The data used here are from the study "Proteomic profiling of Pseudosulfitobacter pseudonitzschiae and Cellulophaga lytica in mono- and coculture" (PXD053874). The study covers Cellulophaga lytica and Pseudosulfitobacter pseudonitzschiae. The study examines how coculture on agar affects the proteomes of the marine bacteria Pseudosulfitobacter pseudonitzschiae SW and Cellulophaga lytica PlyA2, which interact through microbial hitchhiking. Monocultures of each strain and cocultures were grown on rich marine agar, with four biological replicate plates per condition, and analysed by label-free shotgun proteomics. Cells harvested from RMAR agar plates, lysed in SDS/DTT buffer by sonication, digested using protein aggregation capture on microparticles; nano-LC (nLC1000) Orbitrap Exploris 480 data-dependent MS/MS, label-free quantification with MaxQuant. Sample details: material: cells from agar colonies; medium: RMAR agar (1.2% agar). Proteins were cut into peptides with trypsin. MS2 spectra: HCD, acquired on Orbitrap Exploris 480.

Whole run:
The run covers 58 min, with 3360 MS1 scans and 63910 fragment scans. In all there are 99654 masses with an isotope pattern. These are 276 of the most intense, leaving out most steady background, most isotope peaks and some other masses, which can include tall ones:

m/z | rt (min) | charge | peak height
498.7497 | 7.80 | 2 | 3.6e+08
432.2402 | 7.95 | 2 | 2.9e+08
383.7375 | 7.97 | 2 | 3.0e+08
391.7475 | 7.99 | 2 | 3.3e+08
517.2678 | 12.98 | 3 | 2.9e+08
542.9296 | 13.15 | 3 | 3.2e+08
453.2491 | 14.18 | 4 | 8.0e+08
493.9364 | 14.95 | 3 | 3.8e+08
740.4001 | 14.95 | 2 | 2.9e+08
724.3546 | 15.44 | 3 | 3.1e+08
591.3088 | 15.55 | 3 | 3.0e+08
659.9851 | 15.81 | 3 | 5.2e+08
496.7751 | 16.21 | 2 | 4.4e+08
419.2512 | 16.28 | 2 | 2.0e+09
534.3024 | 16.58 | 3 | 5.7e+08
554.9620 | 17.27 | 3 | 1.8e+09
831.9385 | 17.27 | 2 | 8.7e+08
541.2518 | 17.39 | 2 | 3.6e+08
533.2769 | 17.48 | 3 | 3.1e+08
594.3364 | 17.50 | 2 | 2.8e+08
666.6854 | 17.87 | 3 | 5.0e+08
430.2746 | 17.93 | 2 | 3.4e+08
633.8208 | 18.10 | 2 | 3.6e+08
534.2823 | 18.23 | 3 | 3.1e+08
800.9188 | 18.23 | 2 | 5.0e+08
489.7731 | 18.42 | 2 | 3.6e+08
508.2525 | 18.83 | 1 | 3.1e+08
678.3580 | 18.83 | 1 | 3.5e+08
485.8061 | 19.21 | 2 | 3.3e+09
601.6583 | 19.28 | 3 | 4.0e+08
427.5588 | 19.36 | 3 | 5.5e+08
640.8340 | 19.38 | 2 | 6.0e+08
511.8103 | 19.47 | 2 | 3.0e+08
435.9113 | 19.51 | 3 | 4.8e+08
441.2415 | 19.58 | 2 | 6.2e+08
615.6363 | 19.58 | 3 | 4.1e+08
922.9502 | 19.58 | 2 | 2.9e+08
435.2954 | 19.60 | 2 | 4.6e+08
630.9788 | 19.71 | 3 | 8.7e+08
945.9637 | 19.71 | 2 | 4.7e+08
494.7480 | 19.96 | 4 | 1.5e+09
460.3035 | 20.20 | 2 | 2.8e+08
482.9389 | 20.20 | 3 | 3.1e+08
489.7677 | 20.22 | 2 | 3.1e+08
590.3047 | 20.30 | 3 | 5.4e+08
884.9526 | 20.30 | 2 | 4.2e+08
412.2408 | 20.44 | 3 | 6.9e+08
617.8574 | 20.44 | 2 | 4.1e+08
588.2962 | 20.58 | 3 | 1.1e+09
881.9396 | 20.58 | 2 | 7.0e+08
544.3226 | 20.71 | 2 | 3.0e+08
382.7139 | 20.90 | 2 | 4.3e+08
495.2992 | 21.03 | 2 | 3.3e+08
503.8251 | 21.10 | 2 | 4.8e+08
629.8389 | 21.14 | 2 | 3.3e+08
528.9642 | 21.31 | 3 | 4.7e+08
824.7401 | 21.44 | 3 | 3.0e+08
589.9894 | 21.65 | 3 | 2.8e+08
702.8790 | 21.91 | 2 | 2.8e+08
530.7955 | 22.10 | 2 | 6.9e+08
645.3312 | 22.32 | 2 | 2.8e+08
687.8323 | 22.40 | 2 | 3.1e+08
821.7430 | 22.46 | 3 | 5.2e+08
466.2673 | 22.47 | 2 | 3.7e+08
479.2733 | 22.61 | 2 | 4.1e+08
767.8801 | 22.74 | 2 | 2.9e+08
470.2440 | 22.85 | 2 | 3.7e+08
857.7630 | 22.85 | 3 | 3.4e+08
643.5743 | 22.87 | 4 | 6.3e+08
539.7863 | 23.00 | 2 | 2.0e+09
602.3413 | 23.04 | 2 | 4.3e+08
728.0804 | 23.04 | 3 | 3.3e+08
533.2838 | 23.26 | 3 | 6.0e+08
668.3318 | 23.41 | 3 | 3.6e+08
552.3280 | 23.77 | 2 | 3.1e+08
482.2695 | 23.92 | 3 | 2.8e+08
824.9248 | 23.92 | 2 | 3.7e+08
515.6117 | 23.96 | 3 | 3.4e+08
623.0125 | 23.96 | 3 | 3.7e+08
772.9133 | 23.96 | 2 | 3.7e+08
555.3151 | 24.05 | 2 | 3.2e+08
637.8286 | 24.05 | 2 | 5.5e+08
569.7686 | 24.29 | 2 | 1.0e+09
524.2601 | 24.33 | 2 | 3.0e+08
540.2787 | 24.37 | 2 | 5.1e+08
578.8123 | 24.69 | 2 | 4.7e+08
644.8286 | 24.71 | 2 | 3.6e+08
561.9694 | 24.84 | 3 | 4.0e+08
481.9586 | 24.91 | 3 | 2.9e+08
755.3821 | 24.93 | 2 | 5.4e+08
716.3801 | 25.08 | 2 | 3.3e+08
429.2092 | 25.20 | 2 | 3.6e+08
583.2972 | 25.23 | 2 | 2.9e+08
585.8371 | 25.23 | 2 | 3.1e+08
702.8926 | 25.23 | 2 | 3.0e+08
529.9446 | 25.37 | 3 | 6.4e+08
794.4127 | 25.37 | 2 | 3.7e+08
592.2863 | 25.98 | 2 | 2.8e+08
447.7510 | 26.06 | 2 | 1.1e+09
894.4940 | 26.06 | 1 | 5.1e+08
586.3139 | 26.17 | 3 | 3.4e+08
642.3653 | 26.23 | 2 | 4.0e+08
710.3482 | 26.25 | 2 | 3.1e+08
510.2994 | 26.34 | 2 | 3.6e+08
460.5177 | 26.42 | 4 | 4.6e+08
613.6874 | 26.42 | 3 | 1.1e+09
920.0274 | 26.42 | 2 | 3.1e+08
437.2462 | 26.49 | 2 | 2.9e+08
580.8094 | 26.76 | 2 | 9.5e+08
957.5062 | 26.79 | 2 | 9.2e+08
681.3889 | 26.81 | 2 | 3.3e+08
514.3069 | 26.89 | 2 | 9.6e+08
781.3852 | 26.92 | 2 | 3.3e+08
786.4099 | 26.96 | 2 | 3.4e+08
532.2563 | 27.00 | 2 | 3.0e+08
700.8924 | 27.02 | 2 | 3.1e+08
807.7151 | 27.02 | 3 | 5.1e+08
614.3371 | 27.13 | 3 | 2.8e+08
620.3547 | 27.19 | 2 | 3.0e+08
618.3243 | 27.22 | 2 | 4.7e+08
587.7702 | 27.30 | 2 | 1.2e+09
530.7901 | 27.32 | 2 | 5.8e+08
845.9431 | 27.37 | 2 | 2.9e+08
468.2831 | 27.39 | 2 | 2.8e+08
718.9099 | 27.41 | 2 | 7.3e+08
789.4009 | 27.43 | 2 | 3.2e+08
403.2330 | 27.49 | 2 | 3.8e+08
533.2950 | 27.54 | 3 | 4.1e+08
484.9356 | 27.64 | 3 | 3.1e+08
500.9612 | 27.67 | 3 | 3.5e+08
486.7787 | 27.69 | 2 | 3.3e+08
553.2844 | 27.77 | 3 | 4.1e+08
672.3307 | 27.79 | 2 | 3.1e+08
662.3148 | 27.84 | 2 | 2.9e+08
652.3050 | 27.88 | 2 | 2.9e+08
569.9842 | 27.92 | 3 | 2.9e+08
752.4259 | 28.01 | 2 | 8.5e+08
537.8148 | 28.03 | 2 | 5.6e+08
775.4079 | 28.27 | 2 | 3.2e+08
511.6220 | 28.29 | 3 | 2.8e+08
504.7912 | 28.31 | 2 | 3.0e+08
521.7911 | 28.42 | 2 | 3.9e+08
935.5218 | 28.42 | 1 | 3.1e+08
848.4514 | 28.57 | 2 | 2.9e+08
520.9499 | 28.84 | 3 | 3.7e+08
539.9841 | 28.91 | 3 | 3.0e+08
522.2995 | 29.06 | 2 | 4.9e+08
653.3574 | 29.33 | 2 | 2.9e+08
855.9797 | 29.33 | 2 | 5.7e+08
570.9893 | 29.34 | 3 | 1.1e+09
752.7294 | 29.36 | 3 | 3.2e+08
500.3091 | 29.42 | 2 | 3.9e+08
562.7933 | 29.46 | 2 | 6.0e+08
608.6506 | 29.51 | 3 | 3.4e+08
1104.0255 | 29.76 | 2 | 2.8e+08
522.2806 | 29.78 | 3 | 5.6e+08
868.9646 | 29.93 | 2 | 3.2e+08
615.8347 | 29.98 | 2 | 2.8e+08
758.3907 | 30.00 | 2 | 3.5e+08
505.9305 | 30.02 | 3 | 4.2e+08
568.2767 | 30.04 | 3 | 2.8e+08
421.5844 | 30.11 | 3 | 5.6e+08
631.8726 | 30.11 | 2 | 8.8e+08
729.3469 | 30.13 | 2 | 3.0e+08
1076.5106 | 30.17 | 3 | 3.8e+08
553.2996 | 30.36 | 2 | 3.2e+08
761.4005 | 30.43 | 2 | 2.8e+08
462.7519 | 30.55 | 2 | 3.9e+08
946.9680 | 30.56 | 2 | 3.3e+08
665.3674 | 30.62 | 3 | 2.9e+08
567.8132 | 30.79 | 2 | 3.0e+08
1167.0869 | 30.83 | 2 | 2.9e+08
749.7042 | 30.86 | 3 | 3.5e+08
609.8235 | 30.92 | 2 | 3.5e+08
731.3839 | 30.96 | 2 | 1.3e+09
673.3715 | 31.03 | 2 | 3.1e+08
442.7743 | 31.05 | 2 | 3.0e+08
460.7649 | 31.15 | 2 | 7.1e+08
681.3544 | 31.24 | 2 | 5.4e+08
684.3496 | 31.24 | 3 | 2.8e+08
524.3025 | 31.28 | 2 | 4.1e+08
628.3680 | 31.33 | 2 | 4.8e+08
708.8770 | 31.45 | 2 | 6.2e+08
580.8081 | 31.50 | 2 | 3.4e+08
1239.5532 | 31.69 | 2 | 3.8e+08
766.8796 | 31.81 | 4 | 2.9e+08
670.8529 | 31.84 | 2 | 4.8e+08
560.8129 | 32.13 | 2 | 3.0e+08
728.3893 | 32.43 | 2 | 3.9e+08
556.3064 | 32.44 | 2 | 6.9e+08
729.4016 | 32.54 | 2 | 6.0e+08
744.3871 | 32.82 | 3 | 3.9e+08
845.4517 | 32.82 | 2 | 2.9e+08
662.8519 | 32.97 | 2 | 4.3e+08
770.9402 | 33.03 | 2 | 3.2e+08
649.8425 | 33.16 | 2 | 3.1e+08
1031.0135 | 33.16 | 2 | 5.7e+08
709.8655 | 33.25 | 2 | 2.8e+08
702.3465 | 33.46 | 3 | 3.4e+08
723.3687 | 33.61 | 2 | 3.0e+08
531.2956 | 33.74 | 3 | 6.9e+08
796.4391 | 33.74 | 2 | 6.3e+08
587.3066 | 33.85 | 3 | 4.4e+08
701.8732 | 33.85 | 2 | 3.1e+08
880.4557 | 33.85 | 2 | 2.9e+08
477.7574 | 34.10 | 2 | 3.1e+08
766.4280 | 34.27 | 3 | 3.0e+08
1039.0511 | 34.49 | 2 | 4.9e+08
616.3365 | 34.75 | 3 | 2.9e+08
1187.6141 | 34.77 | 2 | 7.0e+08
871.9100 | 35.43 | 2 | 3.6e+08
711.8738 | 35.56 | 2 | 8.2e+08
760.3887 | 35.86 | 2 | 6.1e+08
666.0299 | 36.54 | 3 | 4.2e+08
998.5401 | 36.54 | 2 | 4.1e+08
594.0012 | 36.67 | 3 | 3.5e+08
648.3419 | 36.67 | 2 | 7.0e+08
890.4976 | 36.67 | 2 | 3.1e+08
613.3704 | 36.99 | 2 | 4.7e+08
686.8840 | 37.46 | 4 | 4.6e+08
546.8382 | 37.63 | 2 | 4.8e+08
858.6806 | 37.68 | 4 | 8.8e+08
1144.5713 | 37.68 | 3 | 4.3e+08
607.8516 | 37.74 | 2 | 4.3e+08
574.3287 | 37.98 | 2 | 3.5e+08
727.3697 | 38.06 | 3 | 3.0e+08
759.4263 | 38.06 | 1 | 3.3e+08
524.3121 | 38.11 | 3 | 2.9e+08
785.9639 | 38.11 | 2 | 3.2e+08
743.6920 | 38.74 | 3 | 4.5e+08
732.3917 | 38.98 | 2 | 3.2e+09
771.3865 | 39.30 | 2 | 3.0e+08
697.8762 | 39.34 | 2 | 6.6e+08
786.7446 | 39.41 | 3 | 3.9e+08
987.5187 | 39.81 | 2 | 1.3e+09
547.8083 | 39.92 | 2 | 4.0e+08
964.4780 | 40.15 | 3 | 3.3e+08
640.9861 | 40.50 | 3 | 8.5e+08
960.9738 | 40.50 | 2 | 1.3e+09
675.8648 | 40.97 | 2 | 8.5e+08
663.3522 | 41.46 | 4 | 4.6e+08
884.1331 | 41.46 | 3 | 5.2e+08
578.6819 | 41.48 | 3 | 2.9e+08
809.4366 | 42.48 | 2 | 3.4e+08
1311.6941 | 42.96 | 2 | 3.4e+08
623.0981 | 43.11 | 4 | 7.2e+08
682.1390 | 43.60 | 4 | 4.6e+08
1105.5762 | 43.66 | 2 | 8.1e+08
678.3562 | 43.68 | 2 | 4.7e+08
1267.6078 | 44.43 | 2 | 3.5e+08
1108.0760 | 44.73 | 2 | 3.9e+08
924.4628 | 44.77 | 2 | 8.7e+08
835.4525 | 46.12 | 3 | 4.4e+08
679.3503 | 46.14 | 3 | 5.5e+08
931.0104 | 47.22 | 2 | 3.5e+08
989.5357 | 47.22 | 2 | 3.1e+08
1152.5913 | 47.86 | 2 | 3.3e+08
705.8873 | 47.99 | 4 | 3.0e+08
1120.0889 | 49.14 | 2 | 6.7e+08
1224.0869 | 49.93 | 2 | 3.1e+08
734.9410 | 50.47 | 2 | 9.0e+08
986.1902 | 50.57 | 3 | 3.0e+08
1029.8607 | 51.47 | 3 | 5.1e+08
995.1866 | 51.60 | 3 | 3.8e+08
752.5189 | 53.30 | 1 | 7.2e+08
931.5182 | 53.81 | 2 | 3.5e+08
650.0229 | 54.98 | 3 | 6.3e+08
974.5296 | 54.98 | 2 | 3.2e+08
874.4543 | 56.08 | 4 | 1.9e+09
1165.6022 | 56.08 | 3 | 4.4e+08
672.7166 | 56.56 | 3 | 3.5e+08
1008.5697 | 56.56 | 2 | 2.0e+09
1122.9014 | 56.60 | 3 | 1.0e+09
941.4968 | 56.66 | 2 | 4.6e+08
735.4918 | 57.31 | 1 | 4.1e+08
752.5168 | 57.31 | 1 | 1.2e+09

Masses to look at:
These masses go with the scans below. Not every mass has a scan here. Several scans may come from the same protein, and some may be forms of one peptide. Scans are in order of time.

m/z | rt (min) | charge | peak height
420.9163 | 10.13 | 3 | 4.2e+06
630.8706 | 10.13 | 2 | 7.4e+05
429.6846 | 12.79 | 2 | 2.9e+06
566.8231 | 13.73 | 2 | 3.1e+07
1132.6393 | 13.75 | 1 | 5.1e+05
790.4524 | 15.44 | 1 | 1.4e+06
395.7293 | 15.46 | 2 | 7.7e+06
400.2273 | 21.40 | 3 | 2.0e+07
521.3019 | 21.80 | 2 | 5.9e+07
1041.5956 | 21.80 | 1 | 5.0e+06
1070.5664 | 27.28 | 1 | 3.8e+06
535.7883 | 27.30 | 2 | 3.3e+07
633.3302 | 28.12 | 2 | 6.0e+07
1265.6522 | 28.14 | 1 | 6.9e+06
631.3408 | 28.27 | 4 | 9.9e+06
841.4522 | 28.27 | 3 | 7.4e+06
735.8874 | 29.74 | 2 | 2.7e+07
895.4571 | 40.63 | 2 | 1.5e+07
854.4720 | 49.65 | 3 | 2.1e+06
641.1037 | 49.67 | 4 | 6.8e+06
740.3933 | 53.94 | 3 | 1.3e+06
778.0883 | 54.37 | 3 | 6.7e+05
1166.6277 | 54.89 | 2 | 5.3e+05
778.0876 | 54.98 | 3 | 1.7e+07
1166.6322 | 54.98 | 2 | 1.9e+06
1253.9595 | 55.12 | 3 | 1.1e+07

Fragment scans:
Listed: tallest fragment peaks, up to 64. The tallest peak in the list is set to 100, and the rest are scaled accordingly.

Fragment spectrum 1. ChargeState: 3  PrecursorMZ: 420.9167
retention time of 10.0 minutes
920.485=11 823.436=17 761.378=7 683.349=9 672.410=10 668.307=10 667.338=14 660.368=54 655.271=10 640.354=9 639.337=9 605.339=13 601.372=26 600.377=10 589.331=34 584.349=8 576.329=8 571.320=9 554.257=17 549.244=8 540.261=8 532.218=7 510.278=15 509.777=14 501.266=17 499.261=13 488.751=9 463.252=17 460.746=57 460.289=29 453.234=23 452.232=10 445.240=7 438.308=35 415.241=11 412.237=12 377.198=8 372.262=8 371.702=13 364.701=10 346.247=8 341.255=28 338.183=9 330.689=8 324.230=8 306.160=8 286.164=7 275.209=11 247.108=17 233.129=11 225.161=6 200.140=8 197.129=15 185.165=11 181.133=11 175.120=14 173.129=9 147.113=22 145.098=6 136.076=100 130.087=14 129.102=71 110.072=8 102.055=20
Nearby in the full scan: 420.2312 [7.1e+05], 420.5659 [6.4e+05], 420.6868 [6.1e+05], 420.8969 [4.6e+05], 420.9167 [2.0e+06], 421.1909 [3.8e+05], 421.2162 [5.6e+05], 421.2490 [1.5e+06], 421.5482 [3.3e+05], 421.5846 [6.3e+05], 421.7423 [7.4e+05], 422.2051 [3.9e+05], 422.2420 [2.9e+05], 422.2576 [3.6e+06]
Likeliest peptide: KLVPYAENAKK
Chance of being right: 99%
Fragment annotation:
mz,ion
102.055,imm(E)
129.102,y1-H2O
130.087,y1-NH3
136.076,imm(Y)
147.113,y1
197.129,int. VP
200.140,int. AK
225.161,b2-NH3
275.209,y2
286.164,y5-H2O++
324.230,b3-NH3
330.689,y6++
341.255,b3
346.247,y3
415.241,parent-NH3+++
438.308,b4
452.232,y8-NH3++
460.289,y4
460.746,y8++
510.278,y9++
571.320,y5-H2O
584.349,b5-NH3
589.331,y5
601.372,b5
660.368,y6
672.410,b6
823.436,y7
920.485,y8

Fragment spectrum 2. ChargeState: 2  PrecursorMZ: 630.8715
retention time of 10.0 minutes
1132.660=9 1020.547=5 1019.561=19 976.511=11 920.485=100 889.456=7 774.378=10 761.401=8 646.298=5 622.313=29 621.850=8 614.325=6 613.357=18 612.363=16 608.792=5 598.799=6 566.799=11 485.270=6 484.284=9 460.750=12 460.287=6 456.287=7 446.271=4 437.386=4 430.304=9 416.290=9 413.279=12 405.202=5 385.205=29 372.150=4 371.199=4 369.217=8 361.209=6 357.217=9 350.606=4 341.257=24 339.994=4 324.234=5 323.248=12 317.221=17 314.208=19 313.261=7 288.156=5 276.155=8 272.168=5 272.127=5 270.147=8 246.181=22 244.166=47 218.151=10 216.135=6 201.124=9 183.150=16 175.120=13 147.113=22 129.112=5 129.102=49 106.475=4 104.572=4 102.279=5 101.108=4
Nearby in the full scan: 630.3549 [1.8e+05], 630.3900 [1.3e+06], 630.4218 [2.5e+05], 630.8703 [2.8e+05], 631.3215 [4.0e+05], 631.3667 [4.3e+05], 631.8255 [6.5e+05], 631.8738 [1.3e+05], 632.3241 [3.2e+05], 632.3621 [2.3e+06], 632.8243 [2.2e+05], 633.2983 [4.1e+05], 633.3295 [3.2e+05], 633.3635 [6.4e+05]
The same neutral mass as scan 1, in a different charge state and at about the same time. Shared peaks include scan 1's b3, y1, y4, y8 and y8++.
Likeliest peptide: KLVPYAENAKK
Chance of being right: 90%
Fragment annotation:
mz,ion
101.108,a1
129.102,y1-H2O
147.113,y1
313.261,a3
323.248,b3-H2O
324.234,b3-NH3
341.257,b3
460.287,y4
460.750,y8++
920.485,y8
1019.561,y9

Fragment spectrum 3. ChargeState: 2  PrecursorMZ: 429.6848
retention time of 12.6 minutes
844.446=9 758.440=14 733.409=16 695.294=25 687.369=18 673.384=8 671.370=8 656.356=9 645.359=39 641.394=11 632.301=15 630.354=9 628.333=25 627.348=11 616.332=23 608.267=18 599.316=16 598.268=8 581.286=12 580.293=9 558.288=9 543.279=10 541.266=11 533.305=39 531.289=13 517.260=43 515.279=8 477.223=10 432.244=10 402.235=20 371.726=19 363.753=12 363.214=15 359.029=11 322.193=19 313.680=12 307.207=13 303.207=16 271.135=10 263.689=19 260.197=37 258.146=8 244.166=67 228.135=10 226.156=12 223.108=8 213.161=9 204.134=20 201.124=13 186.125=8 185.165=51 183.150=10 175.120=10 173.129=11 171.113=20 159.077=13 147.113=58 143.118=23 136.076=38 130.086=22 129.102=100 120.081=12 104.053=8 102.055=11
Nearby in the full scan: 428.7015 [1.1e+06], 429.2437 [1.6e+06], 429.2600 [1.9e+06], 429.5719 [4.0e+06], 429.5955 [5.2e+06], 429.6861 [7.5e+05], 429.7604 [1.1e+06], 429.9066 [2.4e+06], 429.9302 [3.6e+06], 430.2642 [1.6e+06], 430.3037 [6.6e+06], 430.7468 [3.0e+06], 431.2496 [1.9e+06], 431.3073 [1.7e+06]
Likeliest peptide: YSMC[+71.0371]GAR
Chance of being right: 75%
Fragment annotation:
mz,ion
104.053,imm(M)
136.076,imm(Y)
175.120,y1
223.108,a2
477.223,y4
608.267,y5
695.294,y6

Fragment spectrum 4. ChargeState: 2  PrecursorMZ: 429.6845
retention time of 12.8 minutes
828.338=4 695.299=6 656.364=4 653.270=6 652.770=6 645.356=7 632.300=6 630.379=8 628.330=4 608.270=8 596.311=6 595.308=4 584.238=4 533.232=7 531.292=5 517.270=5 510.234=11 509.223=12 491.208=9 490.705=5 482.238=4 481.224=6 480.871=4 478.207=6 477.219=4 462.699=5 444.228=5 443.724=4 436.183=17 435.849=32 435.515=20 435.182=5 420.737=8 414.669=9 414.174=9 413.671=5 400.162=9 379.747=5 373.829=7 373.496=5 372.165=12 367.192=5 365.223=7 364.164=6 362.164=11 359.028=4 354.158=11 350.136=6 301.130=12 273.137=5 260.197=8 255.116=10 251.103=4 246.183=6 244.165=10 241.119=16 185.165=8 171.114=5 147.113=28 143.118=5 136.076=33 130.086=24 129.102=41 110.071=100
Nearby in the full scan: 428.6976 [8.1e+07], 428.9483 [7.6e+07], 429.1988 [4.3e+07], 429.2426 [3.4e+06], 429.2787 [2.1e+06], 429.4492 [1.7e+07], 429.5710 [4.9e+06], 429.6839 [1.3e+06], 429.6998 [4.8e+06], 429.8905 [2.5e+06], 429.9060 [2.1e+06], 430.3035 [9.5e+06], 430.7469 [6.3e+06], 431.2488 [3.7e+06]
Likeliest peptide: YSMC[+71.0371]GAR
Chance of being right: 40%
Fragment annotation:
mz,ion
136.076,imm(Y)
251.103,b2
477.219,y4
608.270,y5
695.299,y6

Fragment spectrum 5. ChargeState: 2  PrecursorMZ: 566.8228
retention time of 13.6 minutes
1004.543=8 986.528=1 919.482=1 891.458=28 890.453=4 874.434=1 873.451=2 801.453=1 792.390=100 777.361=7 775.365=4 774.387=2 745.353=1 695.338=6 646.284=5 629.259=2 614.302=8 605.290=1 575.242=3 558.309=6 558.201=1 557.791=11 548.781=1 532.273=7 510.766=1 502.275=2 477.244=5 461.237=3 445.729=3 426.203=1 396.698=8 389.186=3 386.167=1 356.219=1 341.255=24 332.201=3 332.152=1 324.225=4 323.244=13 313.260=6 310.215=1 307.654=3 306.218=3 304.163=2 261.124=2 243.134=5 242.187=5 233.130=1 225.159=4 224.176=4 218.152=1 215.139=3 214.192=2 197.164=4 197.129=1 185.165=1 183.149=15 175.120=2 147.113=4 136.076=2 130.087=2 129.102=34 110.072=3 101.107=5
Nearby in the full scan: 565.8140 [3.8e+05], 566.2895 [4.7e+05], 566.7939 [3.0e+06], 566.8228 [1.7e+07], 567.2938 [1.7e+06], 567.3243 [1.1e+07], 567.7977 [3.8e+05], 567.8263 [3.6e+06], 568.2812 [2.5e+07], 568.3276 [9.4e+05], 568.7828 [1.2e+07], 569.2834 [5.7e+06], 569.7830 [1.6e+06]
Against scan 1, this peptide measures about 128.10 Da lighter. Shared peaks include that scan's b3 and y1. Shifted by that mass: scan 1's y3 to 218.152 (y2 here), y5 to 461.237 (y4 here), y6 to 532.273 (y5 here), y7 to 695.338 (y6 here), y8 to 792.390 (y7 here).
Likeliest peptide: KLVPYAENAK
Chance of being right: 99%
Fragment annotation:
mz,ion
101.107,a1
129.102,y1-H2O
130.087,y1-NH3
136.076,imm(Y)
147.113,y1
197.129,int. VP
214.192,a2
218.152,y2
224.176,b2-H2O
225.159,b2-NH3
233.130,int. PY-CO
242.187,b2
261.124,int. PY
310.215,int. LVP
313.260,a3
323.244,b3-H2O
324.225,b3-NH3
341.255,b3
386.167,int. AENA
396.698,y7++
461.237,y4
532.273,y5
558.309,parent-NH3++
646.284,int. PYAENA
695.338,y6
775.365,y7-NH3
792.390,y7
801.453,b7
873.451,y8-H2O
874.434,y8-NH3
891.458,y8
986.528,b9
1004.543,y9
Probably co-isolated: ELLYHSTNR (2+, m/z 566.79): y1 175.120, b2 243.134, b3 356.219, y4 477.244, y5 614.302, y6 777.361, y7 890.453

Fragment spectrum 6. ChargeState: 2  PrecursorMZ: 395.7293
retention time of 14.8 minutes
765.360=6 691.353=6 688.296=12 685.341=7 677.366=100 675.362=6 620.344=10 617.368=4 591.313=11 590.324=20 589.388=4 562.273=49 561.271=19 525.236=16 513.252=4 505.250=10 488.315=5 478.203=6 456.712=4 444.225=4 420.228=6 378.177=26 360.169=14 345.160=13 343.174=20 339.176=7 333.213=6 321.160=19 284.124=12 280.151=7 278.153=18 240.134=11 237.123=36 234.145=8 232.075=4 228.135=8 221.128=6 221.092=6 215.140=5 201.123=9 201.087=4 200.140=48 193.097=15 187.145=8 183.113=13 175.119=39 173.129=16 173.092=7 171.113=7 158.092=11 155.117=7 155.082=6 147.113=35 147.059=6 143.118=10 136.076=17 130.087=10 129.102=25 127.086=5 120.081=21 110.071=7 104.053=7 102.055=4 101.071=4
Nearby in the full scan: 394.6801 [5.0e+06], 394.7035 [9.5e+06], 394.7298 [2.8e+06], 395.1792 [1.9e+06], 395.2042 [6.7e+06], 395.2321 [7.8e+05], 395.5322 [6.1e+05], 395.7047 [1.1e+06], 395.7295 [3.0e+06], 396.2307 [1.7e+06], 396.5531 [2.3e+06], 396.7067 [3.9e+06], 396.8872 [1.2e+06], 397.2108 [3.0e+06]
Likeliest peptide: IGC[+71.0371]LVSK
Chance of being right: 90%
Fragment annotation:
mz,ion
129.102,y1-H2O
130.087,y1-NH3
143.118,a2
147.113,y1
171.113,b2
215.140,y4-NH3++
234.145,y2
333.213,y3
345.160,b3
444.225,int. GC[+71.0371]LV
620.344,y5
677.366,y6

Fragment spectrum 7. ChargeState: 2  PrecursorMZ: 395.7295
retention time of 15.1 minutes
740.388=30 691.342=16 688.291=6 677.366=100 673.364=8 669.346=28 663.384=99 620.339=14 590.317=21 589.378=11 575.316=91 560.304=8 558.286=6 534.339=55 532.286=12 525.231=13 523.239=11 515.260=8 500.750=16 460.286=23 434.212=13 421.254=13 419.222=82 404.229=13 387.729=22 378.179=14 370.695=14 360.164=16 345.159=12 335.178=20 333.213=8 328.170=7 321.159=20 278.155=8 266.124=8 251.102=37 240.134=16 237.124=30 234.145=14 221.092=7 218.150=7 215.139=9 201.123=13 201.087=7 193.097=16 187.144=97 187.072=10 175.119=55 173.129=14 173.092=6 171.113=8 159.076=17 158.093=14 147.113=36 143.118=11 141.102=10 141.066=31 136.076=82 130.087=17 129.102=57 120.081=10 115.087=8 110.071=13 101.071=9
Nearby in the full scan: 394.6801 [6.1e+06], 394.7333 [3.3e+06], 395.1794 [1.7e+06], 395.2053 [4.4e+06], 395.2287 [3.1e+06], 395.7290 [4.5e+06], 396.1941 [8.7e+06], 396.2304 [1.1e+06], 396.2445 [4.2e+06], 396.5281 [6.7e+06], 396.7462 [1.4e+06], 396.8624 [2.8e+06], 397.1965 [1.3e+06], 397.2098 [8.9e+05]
Same precursor as scan 6 and at about the same time. The peaks in common include scan 6's b2, b3, y1, y2, y3, y5 and y6.
Likeliest peptide: IGC[+71.0371]LVSK
Chance of being right: 90%
Fragment annotation:
mz,ion
129.102,y1-H2O
130.087,y1-NH3
143.118,a2
147.113,y1
171.113,b2
215.139,y4-NH3++
234.145,y2
333.213,y3
345.159,b3
620.339,y5
677.366,y6
Probably co-isolated: ADYPAHQWAK (3+, m/z 396.19): b2 187.072, y2 218.150, y3 404.229, y4 532.286, y5 669.346, y6 740.388

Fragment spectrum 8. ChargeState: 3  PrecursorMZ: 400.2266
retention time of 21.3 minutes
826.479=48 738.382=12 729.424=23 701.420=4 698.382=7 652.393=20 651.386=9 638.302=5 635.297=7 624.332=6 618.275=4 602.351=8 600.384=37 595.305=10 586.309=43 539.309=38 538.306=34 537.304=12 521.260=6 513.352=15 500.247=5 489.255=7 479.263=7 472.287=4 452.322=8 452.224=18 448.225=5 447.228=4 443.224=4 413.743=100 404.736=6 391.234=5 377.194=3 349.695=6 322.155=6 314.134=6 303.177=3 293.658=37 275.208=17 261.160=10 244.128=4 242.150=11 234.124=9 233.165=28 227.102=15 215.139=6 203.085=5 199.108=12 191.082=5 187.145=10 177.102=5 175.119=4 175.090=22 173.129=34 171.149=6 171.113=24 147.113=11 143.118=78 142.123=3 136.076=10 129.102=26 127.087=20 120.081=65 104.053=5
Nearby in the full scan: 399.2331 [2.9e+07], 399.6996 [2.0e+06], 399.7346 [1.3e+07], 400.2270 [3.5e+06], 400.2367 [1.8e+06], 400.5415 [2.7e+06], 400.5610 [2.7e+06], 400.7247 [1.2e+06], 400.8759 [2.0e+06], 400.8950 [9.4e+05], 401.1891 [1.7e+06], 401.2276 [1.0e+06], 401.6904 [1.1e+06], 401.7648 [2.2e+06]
Likeliest peptide: GLAMPESPIRK
Chance of being right: 99%
Fragment annotation:
mz,ion
104.053,imm(M)
129.102,y1-H2O
143.118,a2
147.113,y1
171.113,b2
242.150,b3
314.134,int. PES
404.736,y7-H2O++
413.743,y7++
479.263,y8++
513.352,y4
600.384,y5
729.424,y6
826.479,y7

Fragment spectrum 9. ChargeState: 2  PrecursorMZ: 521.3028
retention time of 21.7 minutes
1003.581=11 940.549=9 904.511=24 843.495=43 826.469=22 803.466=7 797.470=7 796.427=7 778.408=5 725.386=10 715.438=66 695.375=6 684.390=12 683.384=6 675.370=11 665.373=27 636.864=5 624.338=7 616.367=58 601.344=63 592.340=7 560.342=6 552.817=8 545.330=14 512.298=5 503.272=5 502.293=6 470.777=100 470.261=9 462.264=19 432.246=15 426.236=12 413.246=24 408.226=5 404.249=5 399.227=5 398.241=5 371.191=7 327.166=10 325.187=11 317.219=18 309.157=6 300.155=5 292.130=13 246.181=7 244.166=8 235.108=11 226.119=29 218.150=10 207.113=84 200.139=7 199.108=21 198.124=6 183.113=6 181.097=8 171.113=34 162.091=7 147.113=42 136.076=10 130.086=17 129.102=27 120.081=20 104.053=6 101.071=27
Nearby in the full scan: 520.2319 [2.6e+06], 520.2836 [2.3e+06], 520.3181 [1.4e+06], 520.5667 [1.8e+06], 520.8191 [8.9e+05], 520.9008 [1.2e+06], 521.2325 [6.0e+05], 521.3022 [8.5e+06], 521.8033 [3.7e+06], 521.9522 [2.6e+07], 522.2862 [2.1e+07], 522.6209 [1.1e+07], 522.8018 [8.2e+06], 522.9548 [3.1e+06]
Likeliest peptide: TPQVALDAVK
Chance of being right: 99%
Fragment annotation:
mz,ion
101.071,imm(Q)
129.102,y1-H2O
130.086,y1-NH3
147.113,y1
171.113,a2
181.097,b2-H2O
198.124,int. PQ-CO
199.108,b2
226.119,int. PQ
246.181,y2
300.155,int. ALD
309.157,b3-H2O
317.219,y3
325.187,int. PQV
327.166,b3
371.191,int. ALDA
398.241,a4
399.227,int. VALD
408.226,b4-H2O
413.246,y8-H2O++
426.236,b4
432.246,y4
462.264,y9-NH3++
470.777,y9++
512.298,parent-H2O++
545.330,y5
592.340,b6-H2O
616.367,y6
624.338,int. PQVALD
715.438,y7
725.386,b7
778.408,b8-H2O
796.427,b8
826.469,y8-NH3
843.495,y8
940.549,y9

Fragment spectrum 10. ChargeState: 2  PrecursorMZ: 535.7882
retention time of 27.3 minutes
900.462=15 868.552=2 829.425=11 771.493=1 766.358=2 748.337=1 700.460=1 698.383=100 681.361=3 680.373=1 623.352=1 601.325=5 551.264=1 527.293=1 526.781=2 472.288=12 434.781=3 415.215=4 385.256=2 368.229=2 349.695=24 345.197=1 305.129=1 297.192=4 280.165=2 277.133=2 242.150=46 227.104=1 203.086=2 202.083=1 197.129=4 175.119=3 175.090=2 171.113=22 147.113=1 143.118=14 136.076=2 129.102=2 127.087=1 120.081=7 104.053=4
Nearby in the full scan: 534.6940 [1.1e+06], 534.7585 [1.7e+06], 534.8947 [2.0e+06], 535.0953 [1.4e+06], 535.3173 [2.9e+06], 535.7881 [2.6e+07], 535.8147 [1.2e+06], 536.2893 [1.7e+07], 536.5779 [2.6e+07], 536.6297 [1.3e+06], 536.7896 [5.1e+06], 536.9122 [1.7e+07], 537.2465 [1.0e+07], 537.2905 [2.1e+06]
Relative to scan 8, this peptide measures about 128.10 Da lighter. The peaks in common include that scan's b2 and b3. Moved by the same mass, divided by the ion's charge: that scan's y4 to 385.256 (y3 here), y5 to 472.288 (y4 here), y6 to 601.325 (y5 here), y7 to 698.383 (y6 here), y7++ to 349.695 (y6++ here).
Likeliest peptide: GLAMPESPIR
Chance of being right: 99%
Fragment annotation:
mz,ion
104.053,imm(M)
143.118,a2
171.113,b2
175.090,int. AM-CO
175.119,y1
203.086,int. AM
227.104,int. PE
242.150,b3
349.695,y6++
368.229,y3-NH3
385.256,y3
415.215,y7++
472.288,y4
526.781,parent-H2O++
601.325,y5
680.373,y6-H2O
681.361,y6-NH3
698.383,y6
829.425,y7
900.462,y8

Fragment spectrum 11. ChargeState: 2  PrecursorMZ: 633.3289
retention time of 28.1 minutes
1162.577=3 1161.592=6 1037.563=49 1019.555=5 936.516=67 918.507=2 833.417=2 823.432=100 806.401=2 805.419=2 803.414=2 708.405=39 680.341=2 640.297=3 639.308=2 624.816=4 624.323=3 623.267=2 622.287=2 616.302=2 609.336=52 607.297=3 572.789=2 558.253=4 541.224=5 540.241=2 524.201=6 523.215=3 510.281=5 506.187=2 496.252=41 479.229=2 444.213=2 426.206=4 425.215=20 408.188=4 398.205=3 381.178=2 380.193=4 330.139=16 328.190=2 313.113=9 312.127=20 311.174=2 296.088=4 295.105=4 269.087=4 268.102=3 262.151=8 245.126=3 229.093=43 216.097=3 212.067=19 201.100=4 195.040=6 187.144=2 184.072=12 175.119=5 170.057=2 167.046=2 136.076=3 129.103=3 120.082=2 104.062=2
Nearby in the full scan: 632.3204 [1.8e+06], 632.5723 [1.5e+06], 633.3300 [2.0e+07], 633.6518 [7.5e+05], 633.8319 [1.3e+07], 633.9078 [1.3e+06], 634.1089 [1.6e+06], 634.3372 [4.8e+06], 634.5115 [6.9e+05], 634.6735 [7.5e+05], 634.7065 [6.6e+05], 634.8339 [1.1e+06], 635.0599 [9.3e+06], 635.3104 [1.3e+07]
Likeliest peptide: NNTLDVIAYSR
Chance of being right: 99%
Fragment annotation:
mz,ion
136.076,imm(Y)
175.119,y1
201.100,a2
212.067,b2-NH3
216.097,int. NT
229.093,b2
245.126,y2-NH3
262.151,y2
312.127,b3-H2O
313.113,b3-NH3
328.190,int. LDV
330.139,b3
408.188,y3-NH3
425.215,y3
444.213,int. NTLD
479.229,y4-NH3
496.252,y4
510.281,y9-H2O++
540.241,b5-H2O
541.224,b5-NH3
558.253,b5
609.336,y5
624.323,parent-H2O++
624.816,parent-NH3++
639.308,b6-H2O
640.297,b6-NH3
708.405,y6
805.419,y7-H2O
806.401,y7-NH3
823.432,y7
918.507,y8-H2O
936.516,y8
1019.555,y9-H2O
1037.563,y9

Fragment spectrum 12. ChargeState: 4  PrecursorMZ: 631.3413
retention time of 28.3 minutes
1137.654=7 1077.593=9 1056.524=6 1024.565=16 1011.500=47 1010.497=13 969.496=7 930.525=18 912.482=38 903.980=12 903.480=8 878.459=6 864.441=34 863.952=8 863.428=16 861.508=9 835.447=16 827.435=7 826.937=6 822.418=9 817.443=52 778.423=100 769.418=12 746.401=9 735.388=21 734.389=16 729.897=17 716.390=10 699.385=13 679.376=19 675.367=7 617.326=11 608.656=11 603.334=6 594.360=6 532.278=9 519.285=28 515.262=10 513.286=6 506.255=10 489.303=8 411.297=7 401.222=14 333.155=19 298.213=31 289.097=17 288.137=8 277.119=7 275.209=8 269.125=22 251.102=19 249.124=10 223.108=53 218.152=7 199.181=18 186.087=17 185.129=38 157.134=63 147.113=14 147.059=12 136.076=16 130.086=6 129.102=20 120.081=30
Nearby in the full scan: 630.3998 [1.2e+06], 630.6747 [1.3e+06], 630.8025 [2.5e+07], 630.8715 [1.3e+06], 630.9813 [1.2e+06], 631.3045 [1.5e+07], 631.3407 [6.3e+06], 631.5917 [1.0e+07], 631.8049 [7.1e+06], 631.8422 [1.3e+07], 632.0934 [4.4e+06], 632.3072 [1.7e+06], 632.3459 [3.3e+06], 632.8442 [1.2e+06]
Likeliest peptide: AILIC[+71.0371]NPGNPTGYLYSKEEIKK
Chance of being right: 90%
Fragment annotation:
mz,ion
129.102,y1-H2O
130.086,y1-NH3
136.076,imm(Y)
147.113,y1
157.134,a2
185.129,b2
223.108,int. YS-CO
251.102,int. YS
269.125,int. NPG
275.209,y2
288.137,int. IC[+71.0371]
289.097,int. C[+71.0371]N
298.213,b3
401.222,int. LIC[+71.0371]
411.297,b4
515.262,int. LIC[+71.0371]N
519.285,y13+++
532.278,int. PTGYL
608.656,y16+++
679.376,y11++
699.385,b6
729.897,y12++
769.418,y13-H2O++
778.423,y13++
826.937,y14-NH3++
827.435,y14-NH3++ 13C
835.447,y14++
861.508,y7
863.952,y15++
903.480,y16-H2O++
903.980,y16-NH3++
912.482,y16++
969.496,y17++
1024.565,y8
1056.524,y18++
1137.654,y9

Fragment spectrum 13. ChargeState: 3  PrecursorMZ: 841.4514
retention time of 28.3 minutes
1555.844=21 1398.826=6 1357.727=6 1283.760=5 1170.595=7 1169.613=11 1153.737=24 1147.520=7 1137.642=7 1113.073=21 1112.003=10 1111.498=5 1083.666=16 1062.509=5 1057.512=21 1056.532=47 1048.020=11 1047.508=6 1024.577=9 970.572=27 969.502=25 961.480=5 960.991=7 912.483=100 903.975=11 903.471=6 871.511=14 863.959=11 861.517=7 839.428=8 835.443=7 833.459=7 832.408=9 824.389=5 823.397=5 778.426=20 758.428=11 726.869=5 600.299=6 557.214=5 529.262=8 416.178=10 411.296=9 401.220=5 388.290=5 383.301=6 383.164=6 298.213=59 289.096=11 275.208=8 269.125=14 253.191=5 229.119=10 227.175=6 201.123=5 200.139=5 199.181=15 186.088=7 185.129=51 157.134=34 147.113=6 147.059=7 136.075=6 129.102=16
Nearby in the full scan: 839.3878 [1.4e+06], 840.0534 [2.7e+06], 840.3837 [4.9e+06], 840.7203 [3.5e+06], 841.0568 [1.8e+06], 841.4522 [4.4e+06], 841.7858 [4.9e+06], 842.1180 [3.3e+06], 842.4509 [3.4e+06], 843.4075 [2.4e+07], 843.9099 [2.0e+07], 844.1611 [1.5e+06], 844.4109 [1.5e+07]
Same neutral mass as scan 12, at another charge and at about the same time. Recurring here: that scan's y8, y9, y13++, y14++, y15++, y16++, y17++ and y18++.
Likeliest peptide: AILIC[+71.0371]NPGNPTGYLYSKEEIKK
Chance of being right: 90%
Fragment annotation:
mz,ion
129.102,y1-H2O
136.075,imm(Y)
147.113,y1
157.134,a2
185.129,b2
199.181,int. IL-CO
227.175,int. IL
269.125,int. NPG
275.208,y2
289.096,int. C[+71.0371]N
298.213,b3
383.301,a4
388.290,y3
401.220,int. LIC[+71.0371]
411.296,b4
778.426,y13++
835.443,y14++
861.517,y7
863.959,y15++
903.471,y16-H2O++
903.975,y16-NH3++
912.483,y16++
960.991,y17-NH3++
969.502,y17++
1024.577,y8
1047.508,y18-H2O++
1048.020,y18-NH3++
1056.532,y18++
1113.073,y19++
1137.642,y9
1169.613,y20++
1357.727,y11
1555.844,y13

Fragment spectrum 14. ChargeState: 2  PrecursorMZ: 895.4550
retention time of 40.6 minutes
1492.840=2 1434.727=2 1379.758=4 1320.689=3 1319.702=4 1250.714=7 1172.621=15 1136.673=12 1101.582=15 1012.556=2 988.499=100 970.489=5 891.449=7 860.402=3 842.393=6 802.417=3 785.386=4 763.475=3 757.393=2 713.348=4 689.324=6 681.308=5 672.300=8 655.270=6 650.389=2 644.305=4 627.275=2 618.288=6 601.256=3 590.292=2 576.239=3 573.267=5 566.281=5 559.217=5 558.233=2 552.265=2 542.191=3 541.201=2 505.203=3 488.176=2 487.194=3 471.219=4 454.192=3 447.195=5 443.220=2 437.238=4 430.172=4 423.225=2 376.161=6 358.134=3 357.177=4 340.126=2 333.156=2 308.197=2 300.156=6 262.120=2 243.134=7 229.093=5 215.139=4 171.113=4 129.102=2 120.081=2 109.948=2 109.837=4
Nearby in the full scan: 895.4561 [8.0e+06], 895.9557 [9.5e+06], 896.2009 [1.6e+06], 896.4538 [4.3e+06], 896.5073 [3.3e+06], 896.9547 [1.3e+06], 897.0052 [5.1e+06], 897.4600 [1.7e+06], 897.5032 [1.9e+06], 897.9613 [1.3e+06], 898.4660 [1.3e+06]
Likeliest peptide: IENNFALPPIEEFEK
Chance of being right: 99%
Fragment annotation:
mz,ion
120.081,imm(F)
129.102,y1-H2O
215.139,a2
229.093,int. NN
243.134,b2
262.120,int. NF
308.197,int. LPP
333.156,int. NFA
340.126,int. ENN-H2O
357.177,b3
358.134,int. ENN
376.161,int. NNF
423.225,y3
437.238,int. PPIE
447.195,int. NNFA
454.192,b4-NH3
471.219,b4
505.203,int. ENNF
552.265,y4
566.281,int. PPIEE
590.292,a5
601.256,b5-NH3
618.288,b5
672.300,b6-NH3
681.308,y5
689.324,b6
713.348,int. PPIEEF
785.386,b7-NH3
802.417,b7
891.449,y7
970.489,y8-H2O
988.499,y8
1101.582,y9
1172.621,y10

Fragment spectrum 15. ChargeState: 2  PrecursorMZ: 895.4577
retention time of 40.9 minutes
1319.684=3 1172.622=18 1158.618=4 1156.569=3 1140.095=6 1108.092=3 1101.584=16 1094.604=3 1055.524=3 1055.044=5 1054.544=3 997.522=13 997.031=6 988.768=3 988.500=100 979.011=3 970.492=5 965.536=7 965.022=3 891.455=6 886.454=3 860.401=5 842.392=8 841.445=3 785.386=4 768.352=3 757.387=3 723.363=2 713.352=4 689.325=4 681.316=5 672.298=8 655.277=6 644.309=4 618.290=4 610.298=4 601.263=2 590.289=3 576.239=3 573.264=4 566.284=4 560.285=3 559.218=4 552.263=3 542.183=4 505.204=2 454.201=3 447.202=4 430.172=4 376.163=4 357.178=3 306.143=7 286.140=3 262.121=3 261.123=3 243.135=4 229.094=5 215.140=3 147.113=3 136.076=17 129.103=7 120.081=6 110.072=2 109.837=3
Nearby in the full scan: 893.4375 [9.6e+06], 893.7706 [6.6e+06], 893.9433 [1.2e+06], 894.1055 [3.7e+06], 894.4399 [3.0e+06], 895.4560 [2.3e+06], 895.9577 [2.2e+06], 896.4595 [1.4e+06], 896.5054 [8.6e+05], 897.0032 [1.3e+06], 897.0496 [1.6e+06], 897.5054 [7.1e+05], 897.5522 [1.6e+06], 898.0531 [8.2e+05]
Same precursor as scan 14 and at about the same time. Recurring here: scan 14's b5, b6, y4, y5, y7, y8, y9 and y10.
Likeliest peptide: IENNFALPPIEEFEK
Chance of being right: 99%
Fragment annotation:
mz,ion
120.081,imm(F)
129.103,y1-H2O
147.113,y1
215.140,a2
229.094,int. NN
243.135,b2
262.121,int. NF
357.178,b3
376.163,int. NNF
447.202,int. NNFA
454.201,b4-NH3
505.204,int. ENNF
552.263,y4
566.284,int. PPIEE
601.263,b5-NH3
618.290,b5
672.298,b6-NH3
681.316,y5
689.325,b6
713.352,int. PPIEEF
785.386,b7-NH3
886.454,parent-H2O++
891.455,y7
970.492,y8-H2O
988.500,y8
1101.584,y9
1172.622,y10
1319.684,y11

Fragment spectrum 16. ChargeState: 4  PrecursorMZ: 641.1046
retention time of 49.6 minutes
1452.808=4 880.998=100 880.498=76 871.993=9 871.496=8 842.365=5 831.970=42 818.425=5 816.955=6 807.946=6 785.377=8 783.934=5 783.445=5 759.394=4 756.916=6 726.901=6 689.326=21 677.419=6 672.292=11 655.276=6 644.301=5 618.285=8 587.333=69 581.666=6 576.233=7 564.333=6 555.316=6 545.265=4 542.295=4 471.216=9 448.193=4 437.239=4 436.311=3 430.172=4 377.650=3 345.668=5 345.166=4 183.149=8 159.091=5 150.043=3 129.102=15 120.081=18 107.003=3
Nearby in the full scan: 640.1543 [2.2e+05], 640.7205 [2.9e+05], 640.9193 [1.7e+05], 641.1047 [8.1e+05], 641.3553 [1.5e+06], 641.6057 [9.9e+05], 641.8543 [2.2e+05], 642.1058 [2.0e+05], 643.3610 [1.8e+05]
Relative to scan 15, this peptide measures about 771.49 Da heavier. The peaks in common include scan 15's b5 and b6. Shifted by that mass: that scan's y5 to 1452.808 (y12 here).
Likeliest peptide: IENNFALPPIEEFEKLITSKTK
Chance of being right: 90%
Fragment annotation:
mz,ion
120.081,imm(F)
129.102,y1-H2O
437.239,int. PPIE
471.216,b4
564.333,y5
587.333,y15+++
618.285,b5
672.292,b6-NH3
677.419,y6
689.326,b6
726.901,y12++
783.445,y13++
785.377,b7-NH3
831.970,y14++
871.496,y15-H2O++
871.993,y15-NH3++
880.498,y15++
880.998,y15++ 13C
1452.808,y12

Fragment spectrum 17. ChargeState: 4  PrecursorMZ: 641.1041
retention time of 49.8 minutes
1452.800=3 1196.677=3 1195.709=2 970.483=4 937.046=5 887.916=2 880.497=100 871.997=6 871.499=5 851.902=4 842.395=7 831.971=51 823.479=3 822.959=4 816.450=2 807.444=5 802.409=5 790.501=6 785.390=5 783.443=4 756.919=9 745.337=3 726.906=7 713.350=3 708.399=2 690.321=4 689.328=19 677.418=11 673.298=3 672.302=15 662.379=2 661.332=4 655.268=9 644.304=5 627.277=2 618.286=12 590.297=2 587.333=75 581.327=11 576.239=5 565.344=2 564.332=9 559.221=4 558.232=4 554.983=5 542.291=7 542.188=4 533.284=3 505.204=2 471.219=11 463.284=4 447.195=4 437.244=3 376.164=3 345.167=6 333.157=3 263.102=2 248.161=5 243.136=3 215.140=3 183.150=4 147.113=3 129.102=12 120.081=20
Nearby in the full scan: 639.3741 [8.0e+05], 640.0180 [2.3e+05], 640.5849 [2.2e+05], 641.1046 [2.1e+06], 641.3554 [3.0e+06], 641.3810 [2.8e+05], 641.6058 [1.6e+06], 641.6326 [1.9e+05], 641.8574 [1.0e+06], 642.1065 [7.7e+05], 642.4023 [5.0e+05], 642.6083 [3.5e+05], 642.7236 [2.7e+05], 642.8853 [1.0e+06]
The same precursor as scan 16 and at about the same time. The peaks in common include scan 16's y5, y6, y12, y12++, y13++, y14++, y15++ and y15+++.
Likeliest peptide: IENNFALPPIEEFEKLITSKTK
Chance of being right: 99%
Fragment annotation:
mz,ion
120.081,imm(F)
129.102,y1-H2O
147.113,y1
215.140,a2
243.136,b2
248.161,y2
333.157,int. NFA
376.164,int. NNF
463.284,y4
471.219,b4
505.204,int. ENNF
554.983,y14+++
564.332,y5
587.333,y15+++
590.297,a5
618.286,b5
661.332,a6
662.379,y11++
672.302,b6-NH3
677.418,y6
689.328,b6
713.350,int. PPIEEF
726.906,y12++
745.337,int. PIEEFE
783.443,y13++
785.390,b7-NH3
790.501,y7
802.409,b7
822.959,y14-H2O++
831.971,y14++
871.499,y15-H2O++
871.997,y15-H2O++ 13C
880.497,y15++
937.046,y16++
1452.800,y12

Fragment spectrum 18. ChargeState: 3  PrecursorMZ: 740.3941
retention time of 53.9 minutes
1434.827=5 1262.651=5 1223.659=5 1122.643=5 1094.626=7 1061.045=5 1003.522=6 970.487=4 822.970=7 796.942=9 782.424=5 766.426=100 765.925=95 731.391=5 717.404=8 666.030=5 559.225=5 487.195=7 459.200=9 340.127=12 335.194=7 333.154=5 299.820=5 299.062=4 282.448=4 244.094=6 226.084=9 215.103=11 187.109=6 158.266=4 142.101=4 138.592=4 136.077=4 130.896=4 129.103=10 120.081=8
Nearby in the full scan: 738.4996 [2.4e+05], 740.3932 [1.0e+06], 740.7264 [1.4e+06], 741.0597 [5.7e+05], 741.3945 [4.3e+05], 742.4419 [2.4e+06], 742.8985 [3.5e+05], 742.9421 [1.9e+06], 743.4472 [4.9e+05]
Likeliest peptide: ENNFALPPIEEFEKLITSK
Chance of being right: 90%
Fragment annotation:
mz,ion
120.081,imm(F)
129.103,y1-H2O
226.084,b2-H2O
244.094,b2
335.194,y3
340.127,b3-H2O
487.195,b4-H2O
559.225,b5-NH3
717.404,y12++
765.925,y13++
766.426,y13++ 13C
1094.626,y9
1223.659,y10

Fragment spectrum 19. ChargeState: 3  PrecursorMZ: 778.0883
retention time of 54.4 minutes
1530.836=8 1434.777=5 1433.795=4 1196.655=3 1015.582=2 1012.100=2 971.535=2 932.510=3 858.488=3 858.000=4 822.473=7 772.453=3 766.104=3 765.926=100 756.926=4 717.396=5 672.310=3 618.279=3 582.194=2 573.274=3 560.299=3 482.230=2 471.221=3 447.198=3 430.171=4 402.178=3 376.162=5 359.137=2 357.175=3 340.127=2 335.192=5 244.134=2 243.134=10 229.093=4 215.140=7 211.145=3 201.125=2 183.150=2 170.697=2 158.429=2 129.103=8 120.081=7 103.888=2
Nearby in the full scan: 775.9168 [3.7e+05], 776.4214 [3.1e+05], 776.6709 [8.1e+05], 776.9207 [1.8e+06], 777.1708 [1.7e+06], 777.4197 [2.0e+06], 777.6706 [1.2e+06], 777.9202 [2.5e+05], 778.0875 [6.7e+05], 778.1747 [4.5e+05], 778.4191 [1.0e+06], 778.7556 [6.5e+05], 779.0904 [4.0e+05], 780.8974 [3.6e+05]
Compared with scan 18, the neutral mass is about 113.08 Da heavier. The peaks in common include scan 18's y3, y12++ and y13++. Moved by the same mass: that scan's b2 to 357.175 (b3 here).
Likeliest peptide: IENNFALPPIEEFEKLITSK
Chance of being right: 90%
Fragment annotation:
mz,ion
120.081,imm(F)
129.103,y1-H2O
183.150,int. LP-CO
211.145,int. LP
215.140,a2
229.093,int. NN
243.134,b2
335.192,y3
357.175,b3
376.162,int. NNF
447.198,int. NNFA
471.221,b4
618.279,b5
672.310,b6-NH3
717.396,y12++
756.926,y13-H2O++
765.926,y13++
822.473,y14++
858.000,y15++
1433.795,y12
1530.836,y13

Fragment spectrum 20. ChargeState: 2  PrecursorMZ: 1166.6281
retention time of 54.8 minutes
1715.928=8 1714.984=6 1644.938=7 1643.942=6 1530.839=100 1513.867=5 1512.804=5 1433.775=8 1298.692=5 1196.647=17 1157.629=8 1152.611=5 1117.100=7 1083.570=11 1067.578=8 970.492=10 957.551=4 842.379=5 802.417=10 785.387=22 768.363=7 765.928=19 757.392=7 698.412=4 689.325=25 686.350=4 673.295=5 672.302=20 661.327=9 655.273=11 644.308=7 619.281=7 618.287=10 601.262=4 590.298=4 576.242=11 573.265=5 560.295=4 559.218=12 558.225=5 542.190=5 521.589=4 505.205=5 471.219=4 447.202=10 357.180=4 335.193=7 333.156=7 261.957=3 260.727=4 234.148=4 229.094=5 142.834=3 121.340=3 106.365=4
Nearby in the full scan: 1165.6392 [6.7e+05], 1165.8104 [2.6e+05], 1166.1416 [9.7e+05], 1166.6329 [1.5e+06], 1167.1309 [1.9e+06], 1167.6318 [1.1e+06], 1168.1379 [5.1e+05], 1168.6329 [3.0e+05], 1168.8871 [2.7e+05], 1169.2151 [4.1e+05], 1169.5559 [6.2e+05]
The same neutral mass as scan 19, at another charge and at about the same time. Shared peaks include that scan's b3, b4, b5, y3, y12, y13 and y13++.
Likeliest peptide: IENNFALPPIEEFEKLITSK
Chance of being right: 90%
Fragment annotation:
mz,ion
229.094,int. NN
234.148,y2
333.156,int. NFA
335.193,y3
357.180,b3
447.202,int. NNFA
471.219,b4
505.205,int. ENNF
590.298,a5
601.262,b5-NH3
618.287,b5
672.302,b6-NH3
689.325,b6
765.928,y13++
785.387,b7-NH3
802.417,b7
1157.629,parent-H2O++
1433.775,y12
1512.804,y13-H2O
1530.839,y13
1643.942,y14
1644.938,y14 13C
1714.984,y15

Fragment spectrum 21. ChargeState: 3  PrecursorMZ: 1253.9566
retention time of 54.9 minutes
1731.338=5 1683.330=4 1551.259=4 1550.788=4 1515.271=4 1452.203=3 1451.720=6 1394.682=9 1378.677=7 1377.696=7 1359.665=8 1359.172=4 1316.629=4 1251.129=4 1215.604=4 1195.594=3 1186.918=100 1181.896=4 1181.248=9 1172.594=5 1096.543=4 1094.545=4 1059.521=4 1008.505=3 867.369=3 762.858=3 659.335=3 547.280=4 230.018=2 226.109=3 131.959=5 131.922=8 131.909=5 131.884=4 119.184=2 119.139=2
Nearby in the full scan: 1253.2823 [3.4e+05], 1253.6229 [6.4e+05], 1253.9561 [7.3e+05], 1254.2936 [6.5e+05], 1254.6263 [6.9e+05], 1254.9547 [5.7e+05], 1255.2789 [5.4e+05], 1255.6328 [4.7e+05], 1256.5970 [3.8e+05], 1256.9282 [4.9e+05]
Likeliest peptide: LSPPTYAQIASEAALETPNSYFTNVIEEYVERR at M+1
Chance of being right: 65%
Other contenders: LSPPTYAQ(+0.98)IASEAALETPNSYFTNVIEEYVERR (prob. 20%)
Fragment annotation, taking the likeliest candidate:
mz,ion
547.280,y8++
659.335,b6
1008.505,y16++
1186.918,y31+++
1215.604,y20++
1251.129,y21++
1359.172,y23++
1359.665,y23++ 13C
1394.682,y24++
1515.271,y26++
1550.788,y27++
1731.338,y30++

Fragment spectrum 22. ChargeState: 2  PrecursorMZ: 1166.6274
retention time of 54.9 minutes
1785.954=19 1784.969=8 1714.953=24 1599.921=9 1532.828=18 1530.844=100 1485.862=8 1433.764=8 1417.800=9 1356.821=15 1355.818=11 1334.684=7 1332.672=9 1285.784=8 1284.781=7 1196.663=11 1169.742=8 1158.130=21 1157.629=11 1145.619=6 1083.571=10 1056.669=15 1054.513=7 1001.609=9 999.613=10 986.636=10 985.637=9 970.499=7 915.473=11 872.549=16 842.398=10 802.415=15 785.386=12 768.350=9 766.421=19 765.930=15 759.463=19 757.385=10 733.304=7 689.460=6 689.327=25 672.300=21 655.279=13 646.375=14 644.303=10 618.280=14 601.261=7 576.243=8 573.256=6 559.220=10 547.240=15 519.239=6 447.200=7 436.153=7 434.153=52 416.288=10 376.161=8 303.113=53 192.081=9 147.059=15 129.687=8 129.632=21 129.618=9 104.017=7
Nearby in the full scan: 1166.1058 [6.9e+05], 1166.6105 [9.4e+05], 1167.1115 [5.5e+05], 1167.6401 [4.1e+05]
Same precursor as scan 20 and at about the same time. Shared peaks include that scan's b5, b6, b7, y12, y13, y13++ and y15.
Likeliest peptide: IENNFALPPIEEFEKLITSK
Chance of being right: 90%
Fragment annotation:
mz,ion
376.161,int. NNF
447.200,int. NNFA
601.261,b5-NH3
618.280,b5
672.300,b6-NH3
689.327,b6
689.460,y6
765.930,y13++
785.386,b7-NH3
802.415,b7
1157.629,parent-H2O++
1158.130,parent-NH3++
1433.764,y12
1530.844,y13
1714.953,y15

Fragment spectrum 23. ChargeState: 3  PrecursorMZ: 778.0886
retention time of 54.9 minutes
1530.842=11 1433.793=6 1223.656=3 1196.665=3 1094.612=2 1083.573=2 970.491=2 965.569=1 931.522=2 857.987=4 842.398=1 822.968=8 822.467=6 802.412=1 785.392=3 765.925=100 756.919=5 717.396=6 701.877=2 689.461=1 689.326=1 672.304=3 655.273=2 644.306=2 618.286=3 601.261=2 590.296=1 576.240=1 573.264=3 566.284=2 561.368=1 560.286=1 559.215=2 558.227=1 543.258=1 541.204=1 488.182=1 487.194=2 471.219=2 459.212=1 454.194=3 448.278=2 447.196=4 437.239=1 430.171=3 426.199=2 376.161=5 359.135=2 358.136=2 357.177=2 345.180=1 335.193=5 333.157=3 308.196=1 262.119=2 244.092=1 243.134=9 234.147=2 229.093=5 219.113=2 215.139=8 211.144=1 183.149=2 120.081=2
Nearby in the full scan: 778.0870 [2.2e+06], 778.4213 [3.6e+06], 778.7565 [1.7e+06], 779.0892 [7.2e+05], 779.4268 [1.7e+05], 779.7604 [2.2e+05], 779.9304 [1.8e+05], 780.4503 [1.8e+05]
Same precursor as scan 19. Recurring here: that scan's b5, y3, y12, y12++, y13, y13++, y14++ and y15++.
Likeliest peptide: IENNFALPPIEEFEKLITSK
Chance of being right: 99%
Fragment annotation:
mz,ion
120.081,imm(F)
183.149,int. LP-CO
211.144,int. LP
215.139,a2
219.113,int. FA
229.093,int. NN
234.147,y2
243.134,b2
244.092,int. EN
262.119,int. NF
308.196,int. LPP
333.157,int. NFA
335.193,y3
357.177,b3
358.136,int. ENN
376.161,int. NNF
437.239,int. PPIE
447.196,int. NNFA
448.278,y4
454.194,b4-NH3
471.219,b4
561.368,y5
566.284,int. PPIEE
590.296,a5
601.261,b5-NH3
618.286,b5
672.304,b6-NH3
689.326,b6
689.461,y6
717.396,y12++
756.919,y13-H2O++
765.925,y13++
785.392,b7-NH3
802.412,b7
822.467,y14++
822.968,y14++ 13C
857.987,y15++
931.522,y16++
965.569,y8
1094.612,y9
1223.656,y10
1433.793,y12
1530.842,y13

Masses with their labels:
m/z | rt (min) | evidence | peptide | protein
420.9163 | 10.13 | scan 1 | KLVPYAENAKK | Aminotransferase (F0RAM4)
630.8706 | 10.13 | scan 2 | KLVPYAENAKK | Aminotransferase (F0RAM4)
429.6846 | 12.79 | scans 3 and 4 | YSMC[+71.0371]GAR (uncertain) | Aminotransferase (F0RAM4), if the peptide is right
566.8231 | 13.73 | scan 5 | KLVPYAENAK | Aminotransferase (F0RAM4)
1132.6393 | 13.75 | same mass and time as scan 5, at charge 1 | KLVPYAENAK | Aminotransferase (F0RAM4)
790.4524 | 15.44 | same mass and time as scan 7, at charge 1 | IGC[+71.0371]LVSK | Aminotransferase (F0RAM4)
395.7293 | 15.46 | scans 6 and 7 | IGC[+71.0371]LVSK | Aminotransferase (F0RAM4)
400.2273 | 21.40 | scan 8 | GLAMPESPIRK | Aminotransferase (F0RAM4)
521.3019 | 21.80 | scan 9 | TPQVALDAVK | Aminotransferase (F0RAM4)
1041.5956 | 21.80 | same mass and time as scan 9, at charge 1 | TPQVALDAVK | Aminotransferase (F0RAM4)
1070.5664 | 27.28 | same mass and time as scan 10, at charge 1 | GLAMPESPIR | Aminotransferase (F0RAM4)
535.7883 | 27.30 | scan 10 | GLAMPESPIR | Aminotransferase (F0RAM4)
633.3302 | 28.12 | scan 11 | NNTLDVIAYSR | Aminotransferase (F0RAM4)
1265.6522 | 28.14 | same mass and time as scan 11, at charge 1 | NNTLDVIAYSR | Aminotransferase (F0RAM4)
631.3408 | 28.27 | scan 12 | AILIC[+71.0371]NPGNPTGYLYSKEEIKK | Aminotransferase (F0RAM4)
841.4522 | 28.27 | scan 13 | AILIC[+71.0371]NPGNPTGYLYSKEEIKK | Aminotransferase (F0RAM4)
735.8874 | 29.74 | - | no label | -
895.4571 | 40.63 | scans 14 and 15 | IENNFALPPIEEFEK | Aminotransferase (F0RAM4)
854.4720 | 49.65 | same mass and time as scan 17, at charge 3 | IENNFALPPIEEFEKLITSKTK | Aminotransferase (F0RAM4)
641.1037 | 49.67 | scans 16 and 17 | IENNFALPPIEEFEKLITSKTK | Aminotransferase (F0RAM4)
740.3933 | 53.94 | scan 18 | ENNFALPPIEEFEKLITSK | Aminotransferase (F0RAM4)
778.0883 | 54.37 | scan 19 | IENNFALPPIEEFEKLITSK | Aminotransferase (F0RAM4)
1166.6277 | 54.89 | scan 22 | IENNFALPPIEEFEKLITSK | Aminotransferase (F0RAM4)
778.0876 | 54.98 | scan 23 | IENNFALPPIEEFEKLITSK | Aminotransferase (F0RAM4)
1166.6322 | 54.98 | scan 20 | IENNFALPPIEEFEKLITSK | Aminotransferase (F0RAM4)
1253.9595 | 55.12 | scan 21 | LSPPTYAQIASEAALETPNSYFTNVIEEYVERR at M+1 (uncertain) | Aminotransferase (F0RAM4)

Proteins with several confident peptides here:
- Scans 1, 2, 5, 6, 7, 8, 9, 10, 11, 12, 13, 14, 15, 16, 17, 18, 19, 20, 21, 22 and 23: 13 peptides of Aminotransferase (Celly_0582, F0RAM4). These scans cover residues 8-28, 45-65, 144-187, 245-251 and 267-299 of its 396 residues. Scans 3 and 4 may belong here too.